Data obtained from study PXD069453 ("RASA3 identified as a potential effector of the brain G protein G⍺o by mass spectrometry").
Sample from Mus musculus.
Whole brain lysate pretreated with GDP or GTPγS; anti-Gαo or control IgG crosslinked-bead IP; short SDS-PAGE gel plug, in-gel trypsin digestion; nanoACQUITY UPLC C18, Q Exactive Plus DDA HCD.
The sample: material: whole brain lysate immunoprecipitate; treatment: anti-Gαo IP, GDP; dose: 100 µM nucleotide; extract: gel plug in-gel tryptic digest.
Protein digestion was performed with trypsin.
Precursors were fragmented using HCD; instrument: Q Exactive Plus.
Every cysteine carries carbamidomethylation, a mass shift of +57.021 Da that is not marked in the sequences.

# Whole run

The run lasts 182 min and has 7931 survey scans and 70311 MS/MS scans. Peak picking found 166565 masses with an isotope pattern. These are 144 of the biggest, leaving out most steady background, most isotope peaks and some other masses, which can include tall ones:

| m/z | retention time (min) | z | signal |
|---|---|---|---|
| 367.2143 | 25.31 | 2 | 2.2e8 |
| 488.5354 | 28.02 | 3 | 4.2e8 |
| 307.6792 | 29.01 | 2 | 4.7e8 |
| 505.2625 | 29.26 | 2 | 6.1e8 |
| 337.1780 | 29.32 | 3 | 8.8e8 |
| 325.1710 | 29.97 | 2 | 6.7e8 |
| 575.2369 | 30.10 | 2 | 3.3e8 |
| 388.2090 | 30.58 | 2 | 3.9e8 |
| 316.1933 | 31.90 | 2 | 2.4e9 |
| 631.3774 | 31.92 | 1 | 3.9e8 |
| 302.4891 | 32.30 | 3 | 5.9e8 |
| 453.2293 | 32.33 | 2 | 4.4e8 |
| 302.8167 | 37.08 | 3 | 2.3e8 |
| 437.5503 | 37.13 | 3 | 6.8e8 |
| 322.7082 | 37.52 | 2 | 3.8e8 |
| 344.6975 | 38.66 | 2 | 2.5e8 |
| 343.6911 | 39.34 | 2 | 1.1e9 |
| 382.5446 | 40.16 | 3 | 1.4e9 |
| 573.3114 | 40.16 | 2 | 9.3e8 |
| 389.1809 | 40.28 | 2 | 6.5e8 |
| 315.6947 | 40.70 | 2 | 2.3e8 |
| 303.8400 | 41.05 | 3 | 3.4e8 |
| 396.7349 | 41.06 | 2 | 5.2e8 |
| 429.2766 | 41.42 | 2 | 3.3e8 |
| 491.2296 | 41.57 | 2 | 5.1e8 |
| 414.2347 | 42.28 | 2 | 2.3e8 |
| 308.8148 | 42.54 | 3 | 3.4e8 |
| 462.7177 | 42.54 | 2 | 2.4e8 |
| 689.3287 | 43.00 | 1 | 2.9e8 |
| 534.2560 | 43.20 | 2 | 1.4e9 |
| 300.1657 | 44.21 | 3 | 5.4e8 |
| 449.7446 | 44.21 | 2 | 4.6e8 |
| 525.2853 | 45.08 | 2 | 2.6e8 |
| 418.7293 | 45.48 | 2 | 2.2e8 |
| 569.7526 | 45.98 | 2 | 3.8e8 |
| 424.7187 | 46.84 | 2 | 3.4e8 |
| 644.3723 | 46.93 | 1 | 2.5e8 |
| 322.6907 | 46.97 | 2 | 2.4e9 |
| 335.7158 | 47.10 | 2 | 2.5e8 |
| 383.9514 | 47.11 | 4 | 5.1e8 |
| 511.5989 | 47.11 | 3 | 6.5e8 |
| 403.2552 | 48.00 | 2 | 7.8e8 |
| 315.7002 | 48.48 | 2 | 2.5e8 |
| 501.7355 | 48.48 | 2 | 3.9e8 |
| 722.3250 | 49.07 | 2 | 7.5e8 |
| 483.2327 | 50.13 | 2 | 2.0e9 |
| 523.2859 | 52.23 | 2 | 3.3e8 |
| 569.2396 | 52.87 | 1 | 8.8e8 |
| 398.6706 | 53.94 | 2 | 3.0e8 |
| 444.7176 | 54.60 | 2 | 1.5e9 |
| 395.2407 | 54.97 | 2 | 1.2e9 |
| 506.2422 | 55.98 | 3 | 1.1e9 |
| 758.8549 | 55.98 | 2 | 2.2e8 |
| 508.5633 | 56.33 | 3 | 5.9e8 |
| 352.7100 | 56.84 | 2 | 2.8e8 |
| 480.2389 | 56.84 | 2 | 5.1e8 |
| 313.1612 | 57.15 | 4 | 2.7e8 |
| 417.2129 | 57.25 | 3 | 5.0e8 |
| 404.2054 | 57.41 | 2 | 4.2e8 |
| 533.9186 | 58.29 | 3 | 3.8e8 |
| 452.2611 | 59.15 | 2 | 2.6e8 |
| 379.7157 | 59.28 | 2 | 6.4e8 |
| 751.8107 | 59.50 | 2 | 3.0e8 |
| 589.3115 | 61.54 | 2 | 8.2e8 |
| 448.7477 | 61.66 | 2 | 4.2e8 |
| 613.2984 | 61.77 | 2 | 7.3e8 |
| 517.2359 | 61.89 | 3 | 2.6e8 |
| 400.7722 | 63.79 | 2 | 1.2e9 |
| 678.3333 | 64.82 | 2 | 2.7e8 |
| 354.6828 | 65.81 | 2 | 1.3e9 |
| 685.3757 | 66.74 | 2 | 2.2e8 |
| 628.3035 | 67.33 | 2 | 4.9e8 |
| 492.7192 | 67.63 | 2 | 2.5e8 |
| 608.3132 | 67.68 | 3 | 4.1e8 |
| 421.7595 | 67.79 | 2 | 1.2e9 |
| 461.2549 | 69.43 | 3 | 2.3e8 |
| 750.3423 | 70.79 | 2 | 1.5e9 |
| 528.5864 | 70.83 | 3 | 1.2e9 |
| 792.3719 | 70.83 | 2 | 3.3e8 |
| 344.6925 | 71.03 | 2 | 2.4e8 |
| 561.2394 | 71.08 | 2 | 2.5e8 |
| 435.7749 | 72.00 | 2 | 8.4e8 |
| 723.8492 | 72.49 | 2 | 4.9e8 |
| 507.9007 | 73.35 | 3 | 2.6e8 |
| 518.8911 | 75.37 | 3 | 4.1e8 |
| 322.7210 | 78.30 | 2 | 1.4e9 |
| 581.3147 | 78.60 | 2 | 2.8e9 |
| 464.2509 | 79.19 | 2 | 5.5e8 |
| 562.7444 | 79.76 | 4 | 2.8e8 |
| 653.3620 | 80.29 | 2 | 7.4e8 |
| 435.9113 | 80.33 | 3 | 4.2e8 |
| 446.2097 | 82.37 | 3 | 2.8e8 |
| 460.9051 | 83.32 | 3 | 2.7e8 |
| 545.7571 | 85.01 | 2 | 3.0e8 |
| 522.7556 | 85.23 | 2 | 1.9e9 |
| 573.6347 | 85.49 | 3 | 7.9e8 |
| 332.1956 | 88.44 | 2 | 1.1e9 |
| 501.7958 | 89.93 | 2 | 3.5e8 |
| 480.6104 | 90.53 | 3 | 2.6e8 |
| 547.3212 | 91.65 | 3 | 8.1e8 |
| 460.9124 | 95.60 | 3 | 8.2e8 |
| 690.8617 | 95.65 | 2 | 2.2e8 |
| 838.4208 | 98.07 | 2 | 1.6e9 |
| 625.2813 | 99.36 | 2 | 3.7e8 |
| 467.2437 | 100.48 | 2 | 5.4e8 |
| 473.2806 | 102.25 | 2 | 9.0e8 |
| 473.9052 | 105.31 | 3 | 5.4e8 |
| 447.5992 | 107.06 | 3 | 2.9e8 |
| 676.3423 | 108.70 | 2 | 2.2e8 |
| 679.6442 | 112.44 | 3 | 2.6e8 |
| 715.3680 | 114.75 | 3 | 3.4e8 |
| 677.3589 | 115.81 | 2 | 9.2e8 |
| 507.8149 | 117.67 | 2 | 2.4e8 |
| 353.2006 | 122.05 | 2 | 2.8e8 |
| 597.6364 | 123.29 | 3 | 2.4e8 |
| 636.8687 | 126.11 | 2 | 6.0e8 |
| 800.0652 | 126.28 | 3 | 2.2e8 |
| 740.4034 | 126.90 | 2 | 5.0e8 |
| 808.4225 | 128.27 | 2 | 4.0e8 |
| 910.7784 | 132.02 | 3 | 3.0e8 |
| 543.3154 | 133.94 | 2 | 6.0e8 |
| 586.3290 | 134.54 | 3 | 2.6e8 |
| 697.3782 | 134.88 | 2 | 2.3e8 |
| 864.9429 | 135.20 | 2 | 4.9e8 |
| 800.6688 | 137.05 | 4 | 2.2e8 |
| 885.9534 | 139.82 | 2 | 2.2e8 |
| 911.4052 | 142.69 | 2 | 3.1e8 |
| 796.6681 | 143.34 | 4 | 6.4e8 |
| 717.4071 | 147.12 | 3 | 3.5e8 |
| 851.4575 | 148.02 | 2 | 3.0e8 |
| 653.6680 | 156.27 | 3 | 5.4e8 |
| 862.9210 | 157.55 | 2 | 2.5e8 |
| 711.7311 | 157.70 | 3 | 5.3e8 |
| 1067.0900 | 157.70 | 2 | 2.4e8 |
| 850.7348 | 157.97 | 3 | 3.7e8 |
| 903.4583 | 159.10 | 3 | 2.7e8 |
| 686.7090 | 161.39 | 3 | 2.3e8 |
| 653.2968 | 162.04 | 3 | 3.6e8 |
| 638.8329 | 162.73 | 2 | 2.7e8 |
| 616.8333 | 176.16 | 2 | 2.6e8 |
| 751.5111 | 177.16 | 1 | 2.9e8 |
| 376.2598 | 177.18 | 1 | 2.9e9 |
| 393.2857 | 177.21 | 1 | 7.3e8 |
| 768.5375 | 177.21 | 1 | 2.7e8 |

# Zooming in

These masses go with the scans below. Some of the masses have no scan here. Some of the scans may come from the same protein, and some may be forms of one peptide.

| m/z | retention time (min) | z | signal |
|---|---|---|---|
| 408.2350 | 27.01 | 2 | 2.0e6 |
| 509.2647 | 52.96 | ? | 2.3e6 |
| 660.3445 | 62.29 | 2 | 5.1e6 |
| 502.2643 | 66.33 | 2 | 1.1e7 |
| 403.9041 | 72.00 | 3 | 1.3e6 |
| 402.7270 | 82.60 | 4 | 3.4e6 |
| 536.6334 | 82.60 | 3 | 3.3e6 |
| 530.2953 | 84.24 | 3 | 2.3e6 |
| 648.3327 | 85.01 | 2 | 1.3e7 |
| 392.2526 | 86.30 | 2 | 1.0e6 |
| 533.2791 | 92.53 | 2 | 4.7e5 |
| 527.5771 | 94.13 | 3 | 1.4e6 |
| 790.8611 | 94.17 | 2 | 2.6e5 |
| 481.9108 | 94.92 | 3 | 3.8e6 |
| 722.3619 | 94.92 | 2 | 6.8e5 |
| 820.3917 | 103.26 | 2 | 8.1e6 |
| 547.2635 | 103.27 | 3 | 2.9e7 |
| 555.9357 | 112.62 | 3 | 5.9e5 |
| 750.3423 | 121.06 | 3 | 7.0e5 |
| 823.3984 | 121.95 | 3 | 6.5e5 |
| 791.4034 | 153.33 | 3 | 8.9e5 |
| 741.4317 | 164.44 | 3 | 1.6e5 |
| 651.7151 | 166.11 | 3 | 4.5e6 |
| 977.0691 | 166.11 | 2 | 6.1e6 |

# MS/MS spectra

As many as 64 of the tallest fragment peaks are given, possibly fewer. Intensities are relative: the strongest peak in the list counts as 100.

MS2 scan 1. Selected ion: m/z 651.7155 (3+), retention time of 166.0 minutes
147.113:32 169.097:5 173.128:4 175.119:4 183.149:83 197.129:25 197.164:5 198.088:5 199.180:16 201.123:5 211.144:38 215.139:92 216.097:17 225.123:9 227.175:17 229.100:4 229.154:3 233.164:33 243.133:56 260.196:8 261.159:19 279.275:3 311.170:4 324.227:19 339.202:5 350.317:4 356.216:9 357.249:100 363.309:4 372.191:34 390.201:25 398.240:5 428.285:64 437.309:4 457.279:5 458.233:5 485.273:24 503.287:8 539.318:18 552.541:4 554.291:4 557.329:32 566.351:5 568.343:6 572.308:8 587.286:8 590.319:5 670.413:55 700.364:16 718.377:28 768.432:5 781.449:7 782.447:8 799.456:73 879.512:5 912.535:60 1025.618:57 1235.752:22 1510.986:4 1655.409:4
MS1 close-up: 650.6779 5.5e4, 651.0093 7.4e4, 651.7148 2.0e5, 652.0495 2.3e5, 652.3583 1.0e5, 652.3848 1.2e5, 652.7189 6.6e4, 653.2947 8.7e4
ID: EIFLSQPILLELEAPLK, 0.99
Matched peaks: y1 147.113 | y2 260.196 | y3 357.249 | y4 428.285 | y5 557.329 | y6 670.413 | y7 799.456 | y8 912.535 | y9 1025.618 | y11 1235.752 | b2 243.133 | b3 390.201 | b4 503.287 | b5 590.319 | b6 718.377 | y5-H2O 539.318 | y7-H2O 781.449 | b2-H2O 225.123 | b3-H2O 372.191 | b4-H2O 485.273 | b5-H2O 572.308 | b6-H2O 700.364 | a2 215.139 | internal-AP 169.097 | internal-LS-CO 173.128 | internal-PI-CO 183.149 | internal-SQ-H2O 198.088 | internal-IL-CO 199.180 | internal-LS 201.123 | internal-PI 211.144 | internal-SQ 216.097 | internal-IL 227.175 | internal-IF-CO 233.164 | internal-IF 261.159 | internal-PIL 324.227 | internal-QPI 339.202 | internal-LLE 356.216 | internal-PILL 437.309 | internal-PILLE 566.351

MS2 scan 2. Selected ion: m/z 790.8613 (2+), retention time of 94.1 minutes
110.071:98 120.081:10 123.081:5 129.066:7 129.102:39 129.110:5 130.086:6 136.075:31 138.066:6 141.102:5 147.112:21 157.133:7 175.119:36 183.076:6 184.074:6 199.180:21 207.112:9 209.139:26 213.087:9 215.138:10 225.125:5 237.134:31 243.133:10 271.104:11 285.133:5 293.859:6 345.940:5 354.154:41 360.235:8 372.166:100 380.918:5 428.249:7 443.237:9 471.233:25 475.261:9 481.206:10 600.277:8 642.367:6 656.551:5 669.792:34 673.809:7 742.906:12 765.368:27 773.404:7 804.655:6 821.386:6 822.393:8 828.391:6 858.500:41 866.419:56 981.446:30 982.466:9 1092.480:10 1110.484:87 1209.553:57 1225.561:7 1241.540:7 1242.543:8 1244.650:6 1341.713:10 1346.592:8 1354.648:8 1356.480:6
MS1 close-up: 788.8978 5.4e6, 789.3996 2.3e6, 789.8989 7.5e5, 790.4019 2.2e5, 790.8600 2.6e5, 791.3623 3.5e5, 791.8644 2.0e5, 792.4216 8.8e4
ID: SFHVEDTPVCFSR, 0.99
Matched peaks: y1 175.119 | y6 765.368 | y7 866.419 | y8 981.446 | y9 1110.484 | y10 1209.553 | y11^2 673.809 | b3 372.166 | b4 471.233 | b5 600.277 | y9-H2O 1092.480 | b3-H2O 354.154 | a2 207.112 | a4 443.237 | internal-HV-CO 209.139 | internal-HV 237.134 | internal-FH 285.133 | internal-HVED 481.206 | immonium H 110.071 | immonium F 120.081

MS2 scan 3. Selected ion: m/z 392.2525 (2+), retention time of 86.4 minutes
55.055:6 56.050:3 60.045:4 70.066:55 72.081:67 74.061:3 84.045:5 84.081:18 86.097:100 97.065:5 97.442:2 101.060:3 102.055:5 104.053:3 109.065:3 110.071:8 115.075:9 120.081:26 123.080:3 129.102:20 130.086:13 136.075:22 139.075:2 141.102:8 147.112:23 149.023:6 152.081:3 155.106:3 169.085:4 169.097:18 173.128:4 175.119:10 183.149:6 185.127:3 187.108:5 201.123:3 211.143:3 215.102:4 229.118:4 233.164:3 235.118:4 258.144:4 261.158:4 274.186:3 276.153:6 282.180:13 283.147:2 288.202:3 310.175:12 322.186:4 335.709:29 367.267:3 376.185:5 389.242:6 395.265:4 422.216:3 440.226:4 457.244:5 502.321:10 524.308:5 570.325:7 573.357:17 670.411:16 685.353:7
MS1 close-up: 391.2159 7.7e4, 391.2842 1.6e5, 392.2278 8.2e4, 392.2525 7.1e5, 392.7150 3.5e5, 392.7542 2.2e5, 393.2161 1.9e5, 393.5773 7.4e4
ID: LPALLEK, 0.98
Matched peaks: y1 147.112 | y2 276.153 | y3 389.242 | y4 502.321 | y5 573.357 | y6 670.411 | y6^2 335.709 | b2 211.143 | b3 282.180 | b4 395.265 | y1-H2O 129.102 | y1-NH3 130.086 | y2-H2O 258.144 | a2 183.149 | a4 367.267 | internal-PA-CO 141.102 | internal-PA 169.097 | internal-AL 185.127 | internal-PALLE 524.308 | immonium P 70.066 | immonium E-H2O 84.045 | immonium K-NH3 84.081 | immonium L/I 86.097 | immonium E 102.055

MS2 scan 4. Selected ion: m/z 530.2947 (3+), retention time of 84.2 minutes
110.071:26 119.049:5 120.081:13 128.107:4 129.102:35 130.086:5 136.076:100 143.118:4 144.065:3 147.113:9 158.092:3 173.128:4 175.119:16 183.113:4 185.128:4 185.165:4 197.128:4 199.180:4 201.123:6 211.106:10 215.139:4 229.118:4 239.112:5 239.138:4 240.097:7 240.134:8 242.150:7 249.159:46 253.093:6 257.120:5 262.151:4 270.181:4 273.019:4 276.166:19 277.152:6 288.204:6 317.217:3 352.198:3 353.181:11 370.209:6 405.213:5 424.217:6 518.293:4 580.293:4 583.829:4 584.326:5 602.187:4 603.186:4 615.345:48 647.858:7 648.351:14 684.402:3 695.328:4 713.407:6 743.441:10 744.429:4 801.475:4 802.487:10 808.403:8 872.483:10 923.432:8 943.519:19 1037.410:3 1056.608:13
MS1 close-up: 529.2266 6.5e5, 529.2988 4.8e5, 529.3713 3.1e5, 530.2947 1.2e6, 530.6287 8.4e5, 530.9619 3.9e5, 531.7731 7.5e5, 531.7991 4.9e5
ID: YLQQLAEKPLETR, 0.99
Matched peaks: y1 175.119 | y2 276.166 | y4 518.293 | y5 615.345 | y6 743.441 | y7 872.483 | y8 943.519 | y9 1056.608 | y12^2 713.407 | b2 277.152 | b3 405.213 | y1-NH3 158.092 | y11-H2O^2 647.858 | b10-H2O^2 583.829 | b10-NH3^2 584.326 | b11-H2O^2 648.351 | a2 249.159 | internal-LA 185.128 | internal-LQ 242.150 | internal-LQQ 370.209 | immonium Y 136.076

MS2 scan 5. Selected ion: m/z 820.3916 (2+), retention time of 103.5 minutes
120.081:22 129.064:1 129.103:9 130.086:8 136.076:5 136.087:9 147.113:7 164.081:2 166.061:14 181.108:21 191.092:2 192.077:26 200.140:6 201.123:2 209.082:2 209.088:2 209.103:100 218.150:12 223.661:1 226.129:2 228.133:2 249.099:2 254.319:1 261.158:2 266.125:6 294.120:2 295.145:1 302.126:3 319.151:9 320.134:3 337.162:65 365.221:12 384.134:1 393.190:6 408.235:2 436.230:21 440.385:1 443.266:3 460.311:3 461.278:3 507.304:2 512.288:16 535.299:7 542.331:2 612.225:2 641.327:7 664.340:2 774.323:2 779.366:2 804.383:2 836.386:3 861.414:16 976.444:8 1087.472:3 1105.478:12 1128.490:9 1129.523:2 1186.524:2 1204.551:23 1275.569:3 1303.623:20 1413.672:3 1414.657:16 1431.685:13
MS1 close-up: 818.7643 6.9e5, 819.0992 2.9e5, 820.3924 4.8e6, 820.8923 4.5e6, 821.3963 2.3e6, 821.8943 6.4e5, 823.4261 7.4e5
ID: AHQVVEDGYEFFAK, 0.99
Matched peaks: y1 147.113 | y2 218.150 | y3 365.221 | y4 512.288 | y5 641.327 | y6 804.383 | y7 861.414 | y8 976.444 | y9 1105.478 | y10 1204.551 | y11 1303.623 | y12 1431.685 | b2 209.103 | b3 337.162 | b4 436.230 | b5 535.299 | b6 664.340 | b7 779.366 | b8 836.386 | b10 1128.490 | b11 1275.569 | y1-H2O 129.103 | y1-NH3 130.086 | y2-H2O 200.140 | y2-NH3 201.123 | y9-H2O 1087.472 | y10-H2O 1186.524 | y12-H2O 1413.672 | y12-NH3 1414.657 | b2-H2O 191.092 | b3-H2O 319.151 | b3-NH3 320.134 | a2 181.108 | a4 408.235 | a5 507.304 | internal-QV 228.133 | internal-HQ 266.125 | internal-FF 295.145 | immonium F 120.081 | immonium Y 136.076

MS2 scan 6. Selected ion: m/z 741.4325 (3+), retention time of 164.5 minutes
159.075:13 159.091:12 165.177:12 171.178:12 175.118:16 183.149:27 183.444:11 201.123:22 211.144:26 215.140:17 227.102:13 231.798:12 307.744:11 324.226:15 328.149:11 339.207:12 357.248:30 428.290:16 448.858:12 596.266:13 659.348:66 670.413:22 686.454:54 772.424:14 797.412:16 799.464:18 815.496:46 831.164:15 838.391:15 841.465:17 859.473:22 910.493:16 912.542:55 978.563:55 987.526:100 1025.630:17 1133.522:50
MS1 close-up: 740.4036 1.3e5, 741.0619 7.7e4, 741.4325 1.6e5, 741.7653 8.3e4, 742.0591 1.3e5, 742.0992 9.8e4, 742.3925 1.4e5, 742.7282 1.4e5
Against scan 1, this peptide measures about 269.15 Da heavier. Shared peaks include that scan's y3, y4, y6, y7, y8 and y9. Moved by the same mass: that scan's b3 to 659.348 (b5 here), b4 to 772.424 (b6 here), b5 to 859.473 (b7 here), b6 to 987.526 (b8 here).
ID: [+26.0157]-SREIFLSQPILLELEAPLK, 0.60
Matched peaks: y3 357.248 | y4 428.290 | y6 670.413 | y7 799.464 | y8 912.542 | y9 1025.630 | b5 659.348 | b6 772.424 | b7 859.473 | b8 987.526 | b7-H2O 841.465 | internal-PI-CO 183.149 | internal-LS 201.123 | internal-PI 211.144 | internal-PIL 324.226

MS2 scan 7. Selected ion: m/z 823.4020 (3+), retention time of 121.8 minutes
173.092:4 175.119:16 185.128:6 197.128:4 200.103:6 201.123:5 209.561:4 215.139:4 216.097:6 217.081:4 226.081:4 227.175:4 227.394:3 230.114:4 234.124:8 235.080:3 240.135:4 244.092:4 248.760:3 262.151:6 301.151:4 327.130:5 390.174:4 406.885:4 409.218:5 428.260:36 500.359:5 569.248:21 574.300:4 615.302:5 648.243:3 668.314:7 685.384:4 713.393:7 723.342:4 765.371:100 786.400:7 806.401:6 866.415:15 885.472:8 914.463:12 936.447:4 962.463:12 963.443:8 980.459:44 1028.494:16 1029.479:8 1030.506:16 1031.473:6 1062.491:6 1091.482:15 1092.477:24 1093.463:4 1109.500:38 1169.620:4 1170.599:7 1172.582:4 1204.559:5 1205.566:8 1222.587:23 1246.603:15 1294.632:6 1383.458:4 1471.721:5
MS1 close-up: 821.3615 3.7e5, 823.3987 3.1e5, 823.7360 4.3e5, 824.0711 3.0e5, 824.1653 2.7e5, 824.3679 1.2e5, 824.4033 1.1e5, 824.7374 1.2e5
ID: GAATDEKLQNFAIENTPVCFSR, 0.99
Matched peaks: y1 175.119 | y2 262.151 | y3 409.218 | y4 569.248 | y5 668.314 | y6 765.371 | y7 866.415 | y8 980.459 | y9 1109.500 | y10 1222.587 | b3 200.103 | b4 301.151 | b8 786.400 | b9 914.463 | b10 1028.494 | b12 1246.603 | y8-H2O 962.463 | y8-NH3 963.443 | y9-H2O 1091.482 | y9-NH3 1092.477 | y10-NH3 1205.566 | b12-NH3^2 615.302 | b14-NH3 1471.721 | internal-AT 173.092 | internal-AI 185.128 | internal-PV 197.128 | internal-NT 216.097 | internal-TD 217.081 | internal-EN-H2O 226.081 | internal-EN 244.092 | internal-QNF 390.174

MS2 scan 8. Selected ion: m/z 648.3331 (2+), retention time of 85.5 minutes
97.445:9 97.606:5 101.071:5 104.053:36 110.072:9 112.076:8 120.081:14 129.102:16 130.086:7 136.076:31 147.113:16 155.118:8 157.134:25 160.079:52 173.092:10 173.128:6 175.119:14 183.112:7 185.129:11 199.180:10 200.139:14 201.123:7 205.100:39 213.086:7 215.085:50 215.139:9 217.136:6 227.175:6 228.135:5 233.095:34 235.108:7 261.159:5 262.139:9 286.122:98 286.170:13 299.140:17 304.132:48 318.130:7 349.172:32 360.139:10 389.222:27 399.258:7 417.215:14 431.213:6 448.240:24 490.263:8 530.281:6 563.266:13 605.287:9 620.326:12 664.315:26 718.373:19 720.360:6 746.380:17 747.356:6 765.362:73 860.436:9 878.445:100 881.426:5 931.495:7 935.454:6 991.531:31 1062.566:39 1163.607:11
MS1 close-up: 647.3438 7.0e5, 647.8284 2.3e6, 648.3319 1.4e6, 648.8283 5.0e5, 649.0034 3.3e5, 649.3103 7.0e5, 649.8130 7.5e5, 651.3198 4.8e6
ID: MTAILTTDVSDK at M+1, 0.90
Matched peaks: y1 147.113 | y2 262.139 | y3 349.172 | y4 448.240 | y5 563.266 | y6 664.315 | y7 765.362 | y8 878.445 | y9 991.531 | y10 1062.566 | y11 1163.607 | b2 233.095 | b3 304.132 | b4 417.215 | y1-H2O 129.102 | y1-NH3 130.086 | y4-NH3 431.213 | y7-H2O 747.356 | y8-H2O 860.436 | b2-H2O 215.085 | b3-H2O 286.122 | a2 205.100 | a4 389.222 | internal-AI-CO 157.134 | internal-TA 173.092 | internal-AI 185.129 | internal-IL-CO 199.180 | internal-LT 215.139 | internal-IL 227.175 | internal-TTD 318.130 | internal-TAIL 399.258 | immonium M 104.053

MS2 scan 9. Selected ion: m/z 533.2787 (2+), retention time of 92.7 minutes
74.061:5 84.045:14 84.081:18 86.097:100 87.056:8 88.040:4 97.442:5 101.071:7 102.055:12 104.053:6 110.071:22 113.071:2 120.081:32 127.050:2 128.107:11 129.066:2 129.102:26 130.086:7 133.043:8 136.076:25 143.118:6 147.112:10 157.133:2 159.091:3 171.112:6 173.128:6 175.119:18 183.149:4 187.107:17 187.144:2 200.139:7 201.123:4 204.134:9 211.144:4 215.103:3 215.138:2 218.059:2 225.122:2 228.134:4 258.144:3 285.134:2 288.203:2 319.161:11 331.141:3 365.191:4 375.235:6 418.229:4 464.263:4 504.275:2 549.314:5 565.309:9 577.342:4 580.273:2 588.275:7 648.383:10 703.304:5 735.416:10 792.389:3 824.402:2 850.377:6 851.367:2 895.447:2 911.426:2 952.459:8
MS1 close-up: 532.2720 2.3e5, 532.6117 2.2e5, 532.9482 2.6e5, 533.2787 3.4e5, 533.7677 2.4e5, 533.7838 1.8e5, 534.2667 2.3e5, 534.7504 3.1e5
ID: LGCGILNYR, 0.99
Matched peaks: y1 175.119 | y4 565.309 | y6 735.416 | y7 895.447 | y8 952.459 | b2 171.112 | b3 331.141 | a2 143.118 | immonium L/I 86.097 | immonium N 87.056 | immonium C(cam) 133.043 | immonium Y 136.076

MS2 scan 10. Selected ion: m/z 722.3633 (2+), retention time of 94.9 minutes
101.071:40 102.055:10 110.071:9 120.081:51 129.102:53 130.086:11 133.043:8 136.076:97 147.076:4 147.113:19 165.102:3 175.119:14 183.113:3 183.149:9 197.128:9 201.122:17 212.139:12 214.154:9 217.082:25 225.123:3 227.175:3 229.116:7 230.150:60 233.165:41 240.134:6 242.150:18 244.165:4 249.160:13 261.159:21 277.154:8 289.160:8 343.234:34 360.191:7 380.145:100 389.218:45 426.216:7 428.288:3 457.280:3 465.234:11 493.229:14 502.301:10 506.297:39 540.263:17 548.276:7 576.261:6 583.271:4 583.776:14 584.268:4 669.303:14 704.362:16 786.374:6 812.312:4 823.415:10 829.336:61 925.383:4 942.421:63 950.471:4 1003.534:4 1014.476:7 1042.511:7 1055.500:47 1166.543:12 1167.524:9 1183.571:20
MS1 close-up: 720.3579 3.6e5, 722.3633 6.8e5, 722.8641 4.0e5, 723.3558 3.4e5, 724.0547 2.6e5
ID: FLQLLCENHNR, 0.99
Matched peaks: y1 175.119 | y2 289.160 | y3 426.216 | y4 540.263 | y5 669.303 | y6 829.336 | y7 942.421 | y8 1055.500 | y9 1183.571 | b2 261.159 | b3 389.218 | b4 502.301 | y6-NH3 812.312 | y7-NH3 925.383 | y9-NH3 1166.543 | y9-H2O^2 583.271 | y9-NH3^2 583.776 | a2 233.165 | immonium Q 101.071 | immonium E 102.055 | immonium H 110.071 | immonium F 120.081 | immonium C(cam) 133.043

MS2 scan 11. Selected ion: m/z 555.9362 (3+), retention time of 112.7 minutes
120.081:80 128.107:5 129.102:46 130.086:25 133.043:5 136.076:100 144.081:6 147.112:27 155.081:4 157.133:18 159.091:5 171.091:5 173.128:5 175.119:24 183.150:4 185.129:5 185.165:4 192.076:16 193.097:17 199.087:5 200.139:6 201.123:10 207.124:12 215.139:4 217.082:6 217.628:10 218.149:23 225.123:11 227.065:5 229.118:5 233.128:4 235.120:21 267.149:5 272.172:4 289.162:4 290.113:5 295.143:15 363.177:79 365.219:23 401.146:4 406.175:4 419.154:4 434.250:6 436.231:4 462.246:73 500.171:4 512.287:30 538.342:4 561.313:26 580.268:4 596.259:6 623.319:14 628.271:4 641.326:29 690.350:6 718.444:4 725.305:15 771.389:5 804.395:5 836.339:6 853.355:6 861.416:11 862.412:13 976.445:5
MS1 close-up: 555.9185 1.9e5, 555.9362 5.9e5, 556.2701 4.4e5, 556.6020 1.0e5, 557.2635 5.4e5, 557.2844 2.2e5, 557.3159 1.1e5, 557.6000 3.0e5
Against scan 5, the neutral mass is about 26.02 Da heavier. Shared peaks include scan 5's y1, y2, y3, y4, y5, y6, y7 and y8. Moved by the same mass: that scan's b2 to 235.120, b3 to 363.177, b4 to 462.246, b5 to 561.313, b6 to 690.350.
ID: [+26.0157]-AHQVVEDGYEFFAK, 0.90
Matched peaks: y1 147.112 | y2 218.149 | y3 365.219 | y4 512.287 | y5 641.326 | y6 804.395 | y7 861.416 | y8 976.445 | b2 235.120 | b3 363.177 | b4 462.246 | b5 561.313 | b6 690.350 | b8 862.412 | y1-H2O 129.102 | y1-NH3 130.086 | y2-H2O 200.139 | y2-NH3 201.123 | y5-H2O 623.319 | a2 207.124 | a4 434.250 | internal-VE 229.118 | internal-FF-CO 267.149 | internal-FF 295.143 | immonium F 120.081 | immonium Y 136.076

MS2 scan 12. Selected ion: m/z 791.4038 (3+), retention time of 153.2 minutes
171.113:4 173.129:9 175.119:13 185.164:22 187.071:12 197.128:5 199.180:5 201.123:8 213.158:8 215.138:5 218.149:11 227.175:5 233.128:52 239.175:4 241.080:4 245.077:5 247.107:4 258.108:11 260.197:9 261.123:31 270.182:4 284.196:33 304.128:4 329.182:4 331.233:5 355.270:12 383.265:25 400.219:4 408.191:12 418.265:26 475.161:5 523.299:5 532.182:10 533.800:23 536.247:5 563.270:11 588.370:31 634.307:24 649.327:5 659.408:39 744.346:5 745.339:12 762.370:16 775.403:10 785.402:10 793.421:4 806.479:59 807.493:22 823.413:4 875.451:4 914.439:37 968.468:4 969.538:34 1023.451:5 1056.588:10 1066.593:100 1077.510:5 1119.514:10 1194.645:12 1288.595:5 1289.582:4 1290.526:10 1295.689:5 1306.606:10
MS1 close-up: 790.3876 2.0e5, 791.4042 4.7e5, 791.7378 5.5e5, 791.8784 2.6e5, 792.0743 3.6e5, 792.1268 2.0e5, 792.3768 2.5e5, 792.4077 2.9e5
ID: IGIVGGCQEYTGAPYFAGISALK, 0.99
Matched peaks: y2 260.197 | y3 331.233 | y4 418.265 | y6 588.370 | y7 659.408 | y8 806.479 | y9 969.538 | y10 1066.593 | y10^2 533.800 | y12 1194.645 | y13 1295.689 | b2 171.113 | b3 284.196 | b4 383.265 | b8 785.402 | b9 914.439 | b10 1077.510 | b13 1306.606 | y4-NH3^2 201.123 | b13-H2O 1288.595 | b13-NH3 1289.582 | a4 355.270 | internal-IV-CO 185.164 | internal-IV 213.158 | internal-PY-CO 233.128 | internal-QE 258.108 | internal-PY 261.123 | internal-GIV 270.182 | internal-AGIS 329.182 | internal-PYF 408.191 | internal-GCQE 475.161 | internal-PYFAG 536.247

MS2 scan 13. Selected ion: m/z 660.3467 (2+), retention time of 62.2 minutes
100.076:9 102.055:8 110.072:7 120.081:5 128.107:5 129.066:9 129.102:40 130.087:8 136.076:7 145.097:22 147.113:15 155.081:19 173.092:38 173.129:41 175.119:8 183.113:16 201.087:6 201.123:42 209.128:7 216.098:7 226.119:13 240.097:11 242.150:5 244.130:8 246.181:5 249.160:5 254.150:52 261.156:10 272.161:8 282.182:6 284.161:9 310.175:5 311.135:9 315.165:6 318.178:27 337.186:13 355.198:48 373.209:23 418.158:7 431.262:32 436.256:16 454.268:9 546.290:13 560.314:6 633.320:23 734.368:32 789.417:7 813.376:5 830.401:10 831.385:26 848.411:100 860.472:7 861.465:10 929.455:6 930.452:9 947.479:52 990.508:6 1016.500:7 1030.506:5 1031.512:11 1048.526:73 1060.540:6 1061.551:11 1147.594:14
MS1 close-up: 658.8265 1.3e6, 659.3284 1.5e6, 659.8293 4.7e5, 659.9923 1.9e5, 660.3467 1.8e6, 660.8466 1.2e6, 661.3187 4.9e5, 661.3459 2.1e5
ID: ATVTVNTSDLGNK, 0.99
Matched peaks: y1 147.113 | y2 261.156 | y3 318.178 | y4 431.262 | y5 546.290 | y6 633.320 | y7 734.368 | y8 848.411 | y9 947.479 | y10 1048.526 | y11 1147.594 | b2 173.092 | b3 272.161 | b4 373.209 | y1-H2O 129.102 | y1-NH3 130.087 | y2-NH3 244.130 | y8-H2O 830.401 | y8-NH3 831.385 | y9-NH3 930.452 | b2-H2O 155.081 | b3-H2O 254.150 | b4-H2O 355.198 | b5-H2O 454.268 | a2 145.097 | internal-TV-CO 173.129 | internal-TV-H2O 183.113 | internal-TV 201.123 | internal-NT 216.098 | internal-TVN 315.165 | internal-NTSD 418.158

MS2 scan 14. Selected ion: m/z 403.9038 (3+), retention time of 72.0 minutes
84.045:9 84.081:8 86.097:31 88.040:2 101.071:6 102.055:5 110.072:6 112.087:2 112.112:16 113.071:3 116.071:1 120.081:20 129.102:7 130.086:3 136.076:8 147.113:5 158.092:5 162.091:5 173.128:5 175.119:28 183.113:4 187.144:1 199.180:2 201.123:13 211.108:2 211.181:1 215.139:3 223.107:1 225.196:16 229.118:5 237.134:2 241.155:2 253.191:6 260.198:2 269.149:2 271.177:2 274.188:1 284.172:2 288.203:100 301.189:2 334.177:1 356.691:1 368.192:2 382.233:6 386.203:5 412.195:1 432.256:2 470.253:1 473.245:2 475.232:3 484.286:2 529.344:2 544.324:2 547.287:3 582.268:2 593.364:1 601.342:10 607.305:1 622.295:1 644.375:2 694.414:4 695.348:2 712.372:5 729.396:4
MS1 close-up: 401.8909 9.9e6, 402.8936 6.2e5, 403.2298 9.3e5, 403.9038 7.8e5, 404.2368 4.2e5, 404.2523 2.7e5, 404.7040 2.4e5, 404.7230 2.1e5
ID: [+26.0157]-LLEVQGSRPGK, 0.70
Matched peaks: y1 147.113 | y3 301.189 | y5 544.324 | y6 601.342 | y7 729.396 | b2 253.191 | b3 382.233 | y1-H2O 129.102 | y1-NH3 130.086 | y7-NH3 712.372 | y7-NH3^2 356.691 | y9-H2O^2 470.253 | a1 112.112 | a2 225.196 | immonium E-H2O 84.045 | immonium K-NH3 84.081 | immonium L/I 86.097 | immonium Q 101.071 | immonium E 102.055 | immonium R-NH3 112.087

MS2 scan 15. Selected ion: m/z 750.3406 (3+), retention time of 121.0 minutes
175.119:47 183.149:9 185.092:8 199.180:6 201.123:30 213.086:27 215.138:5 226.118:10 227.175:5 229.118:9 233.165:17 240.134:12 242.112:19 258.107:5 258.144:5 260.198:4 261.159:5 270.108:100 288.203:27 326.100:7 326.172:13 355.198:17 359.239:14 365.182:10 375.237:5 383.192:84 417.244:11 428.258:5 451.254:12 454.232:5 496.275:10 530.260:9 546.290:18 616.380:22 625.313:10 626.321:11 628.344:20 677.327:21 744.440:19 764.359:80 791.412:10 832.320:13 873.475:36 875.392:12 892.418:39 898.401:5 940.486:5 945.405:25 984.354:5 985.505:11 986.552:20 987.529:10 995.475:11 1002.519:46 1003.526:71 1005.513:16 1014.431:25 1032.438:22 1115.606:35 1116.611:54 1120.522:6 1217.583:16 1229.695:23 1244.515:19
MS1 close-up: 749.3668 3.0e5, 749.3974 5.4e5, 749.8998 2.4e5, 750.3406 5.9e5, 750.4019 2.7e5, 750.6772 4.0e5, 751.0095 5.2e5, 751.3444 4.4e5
ID: IFCCHGGLSPDLQSMEQ[+0.9840]IR, 0.99
Matched peaks: y1 175.119 | y2 288.203 | y3 417.244 | y4 546.290 | y5 677.327 | y6 764.359 | y7 892.418 | y9 1120.522 | y10 1217.583 | b2 261.159 | b7 832.320 | b8 945.405 | b9 1032.438 | b11 1244.515 | y7-NH3 875.392 | b9-H2O 1014.431 | a2 233.165 | internal-GLS-H2O 240.134 | internal-GLS 258.144 | internal-PDL 326.172 | internal-GLSP 355.198 | internal-PDLQ 454.232

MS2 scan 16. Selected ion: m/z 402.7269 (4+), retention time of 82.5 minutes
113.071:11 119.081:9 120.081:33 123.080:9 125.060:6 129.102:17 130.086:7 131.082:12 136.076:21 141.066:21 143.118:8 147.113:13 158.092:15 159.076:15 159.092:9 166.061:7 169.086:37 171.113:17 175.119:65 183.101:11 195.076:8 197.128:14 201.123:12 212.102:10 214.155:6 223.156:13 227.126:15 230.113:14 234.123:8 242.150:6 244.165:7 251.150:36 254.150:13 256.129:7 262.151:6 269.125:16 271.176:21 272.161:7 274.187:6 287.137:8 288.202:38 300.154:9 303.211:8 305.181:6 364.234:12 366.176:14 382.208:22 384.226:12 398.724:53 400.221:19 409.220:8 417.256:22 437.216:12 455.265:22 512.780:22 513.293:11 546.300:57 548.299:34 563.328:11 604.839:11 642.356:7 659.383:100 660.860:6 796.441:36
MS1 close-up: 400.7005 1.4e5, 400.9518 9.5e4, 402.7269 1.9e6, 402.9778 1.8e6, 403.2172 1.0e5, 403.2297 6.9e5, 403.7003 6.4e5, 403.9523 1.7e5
ID: LGTQLADLHLENKR, 0.99
Matched peaks: y1 175.119 | y2 303.211 | y3 417.256 | y4 546.300 | y5 659.383 | y6 796.441 | y6^2 398.724 | y7^2 455.265 | y8^2 512.780 | y9^2 548.299 | y10^2 604.839 | b2 171.113 | b3 272.161 | b4 400.221 | y1-NH3 158.092 | y5-NH3 642.356 | b3-H2O 254.150 | b4-H2O 382.208 | a2 143.118 | a3 244.165 | internal-GT-CO 131.082 | internal-GT-H2O 141.066 | internal-GT 159.076 | internal-TQ-H2O 212.102 | internal-QL-CO 214.155 | internal-LH-CO 223.156 | internal-TQ 230.113 | internal-QL 242.150 | internal-LH 251.150 | internal-GTQ-H2O 269.125 | internal-GTQ 287.137 | internal-LAD 300.154 | internal-LHL 364.234 | internal-DLH 366.176 | internal-ADLH 437.216

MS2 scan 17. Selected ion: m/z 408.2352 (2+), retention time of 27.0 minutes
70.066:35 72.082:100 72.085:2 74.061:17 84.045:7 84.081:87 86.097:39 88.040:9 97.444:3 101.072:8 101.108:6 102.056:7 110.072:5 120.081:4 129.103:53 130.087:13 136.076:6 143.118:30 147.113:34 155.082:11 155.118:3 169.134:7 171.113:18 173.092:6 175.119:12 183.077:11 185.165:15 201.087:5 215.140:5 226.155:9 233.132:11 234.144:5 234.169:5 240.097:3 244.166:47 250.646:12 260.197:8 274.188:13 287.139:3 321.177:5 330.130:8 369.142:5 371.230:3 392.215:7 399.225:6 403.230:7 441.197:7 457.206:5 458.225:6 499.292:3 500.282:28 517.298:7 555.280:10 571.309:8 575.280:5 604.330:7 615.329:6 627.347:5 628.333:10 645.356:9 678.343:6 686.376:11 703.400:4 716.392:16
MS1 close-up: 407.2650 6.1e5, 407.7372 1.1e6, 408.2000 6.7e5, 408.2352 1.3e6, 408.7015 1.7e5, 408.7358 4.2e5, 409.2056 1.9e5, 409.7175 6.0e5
ID: VAQQEIK, 0.99
Matched peaks: y1 147.113 | y2 260.197 | y4 517.298 | y5 645.356 | y6 716.392 | b2 171.113 | y1-H2O 129.103 | y1-NH3 130.087 | y3-H2O 371.230 | y4-H2O 499.292 | y5-H2O 627.347 | y5-NH3 628.333 | a2 143.118 | precursor-H2O^2 399.225 | internal-AQQE 457.206 | immonium V 72.082 | immonium E-H2O 84.045 | immonium K-NH3 84.081 | immonium L/I 86.097 | immonium Q 101.072 | immonium K 101.108 | immonium E 102.056

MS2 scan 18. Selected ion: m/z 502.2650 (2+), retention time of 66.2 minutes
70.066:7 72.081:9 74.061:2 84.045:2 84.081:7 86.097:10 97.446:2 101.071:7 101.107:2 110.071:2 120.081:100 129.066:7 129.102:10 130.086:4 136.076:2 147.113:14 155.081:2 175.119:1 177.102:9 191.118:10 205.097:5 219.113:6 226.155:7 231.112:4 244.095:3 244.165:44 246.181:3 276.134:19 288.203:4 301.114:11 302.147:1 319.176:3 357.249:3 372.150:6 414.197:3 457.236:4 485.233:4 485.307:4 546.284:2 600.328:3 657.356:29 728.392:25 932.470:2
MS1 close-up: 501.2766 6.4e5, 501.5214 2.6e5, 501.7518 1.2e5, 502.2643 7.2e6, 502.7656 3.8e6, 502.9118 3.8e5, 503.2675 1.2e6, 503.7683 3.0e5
ID: AGFAGDQIPK, 0.99
Matched peaks: y1 147.113 | y2 244.165 | y3 357.249 | y4 485.307 | y5 600.328 | y6 657.356 | y7 728.392 | b2 129.066 | b3 276.134 | y1-H2O 129.102 | y1-NH3 130.086 | y2-H2O 226.155 | a2 101.071 | internal-GF-CO 177.102 | internal-FA-CO 191.118 | internal-GF 205.097 | internal-FA 219.113 | internal-GDQ 301.114 | internal-AGDQ 372.150 | internal-GDQI 414.197 | immonium P 70.066 | immonium Q-NH3 84.045 | immonium K-NH3 84.081 | immonium L/I 86.097 | immonium K 101.107 | immonium F 120.081

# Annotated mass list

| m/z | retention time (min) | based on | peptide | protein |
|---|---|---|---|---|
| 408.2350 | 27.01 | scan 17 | VAQQEIK | Itpr1 |
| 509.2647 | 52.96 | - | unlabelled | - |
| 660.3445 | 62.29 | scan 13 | ATVTVNTSDLGNK | Itpr1 |
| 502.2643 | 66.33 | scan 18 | AGFAGDQIPK | Actr1a (or a close relative) |
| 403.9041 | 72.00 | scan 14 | [+26.0157]-LLEVQGSRPGK (uncertain) | Ppp1ca, if the peptide is right |
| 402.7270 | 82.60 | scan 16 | LGTQLADLHLENKR | Fn3krp |
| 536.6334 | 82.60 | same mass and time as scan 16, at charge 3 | LGTQLADLHLENKR | Fn3krp |
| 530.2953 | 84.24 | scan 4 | YLQQLAEKPLETR | Ampd2 |
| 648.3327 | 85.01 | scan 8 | MTAILTTDVSDK at M+1 | Ank2 |
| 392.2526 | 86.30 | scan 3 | LPALLEK | Itpr1 (or a close relative) |
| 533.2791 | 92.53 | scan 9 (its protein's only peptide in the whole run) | LGCGILNYR | Pitrm1 (rests on one peptide) |
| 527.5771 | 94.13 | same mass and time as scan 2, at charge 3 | SFHVEDTPVCFSR | Apc |
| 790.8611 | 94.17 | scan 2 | SFHVEDTPVCFSR | Apc |
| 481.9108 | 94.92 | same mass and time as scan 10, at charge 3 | FLQLLCENHNR | Itpr1 (or a close relative) |
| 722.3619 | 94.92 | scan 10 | FLQLLCENHNR | Itpr1 (or a close relative) |
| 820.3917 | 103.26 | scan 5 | AHQVVEDGYEFFAK | Ppp1ca (or a close relative) |
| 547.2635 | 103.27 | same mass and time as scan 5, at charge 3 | AHQVVEDGYEFFAK | Ppp1ca (or a close relative) |
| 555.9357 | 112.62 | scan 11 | [+26.0157]-AHQVVEDGYEFFAK | Ppp1ca (or a close relative) |
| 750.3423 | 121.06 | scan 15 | IFCCHGGLSPDLQSMEQ[+0.9840]IR | Ppp1ca (or a close relative) |
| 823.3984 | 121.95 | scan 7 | GAATDEKLQNFAIENTPVCFSR | a variant or close relative of Apc |
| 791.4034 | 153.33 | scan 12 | IGIVGGCQEYTGAPYFAGISALK | Naxd |
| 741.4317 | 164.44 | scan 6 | [+26.0157]-SREIFLSQPILLELEAPLK (uncertain) | Ppp1ca (or a close relative), if the peptide is right |
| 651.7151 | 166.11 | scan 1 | EIFLSQPILLELEAPLK | Ppp1ca (or a close relative) |
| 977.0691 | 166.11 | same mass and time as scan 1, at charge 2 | EIFLSQPILLELEAPLK | Ppp1ca (or a close relative) |

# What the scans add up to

- Scans 1, 5, 11 and 15: 3 peptides of Serine/threonine-protein phosphatase PP1-alpha catalytic subunit (Ppp1ca, P62137). These scans cover residues 44-60, 169-187 and 247-260 of its 330 residues. Each could also come from a close relative. Scans 6 and 14 may belong here too.
- Scans 2 and 7: 2 peptides of Adenomatous polyposis coli protein (Apc, Q61315) or of its close relatives.
- Scans 3, 10, 13 and 17: 4 peptides of Inositol 1,4,5-trisphosphate-gated calcium channel ITPR1 (Itpr1, P11881). These scans cover residues 138-144, 1865-1884 and 1971-1981 of its 2749 residues. 2 of the peptides could also come from a close relative.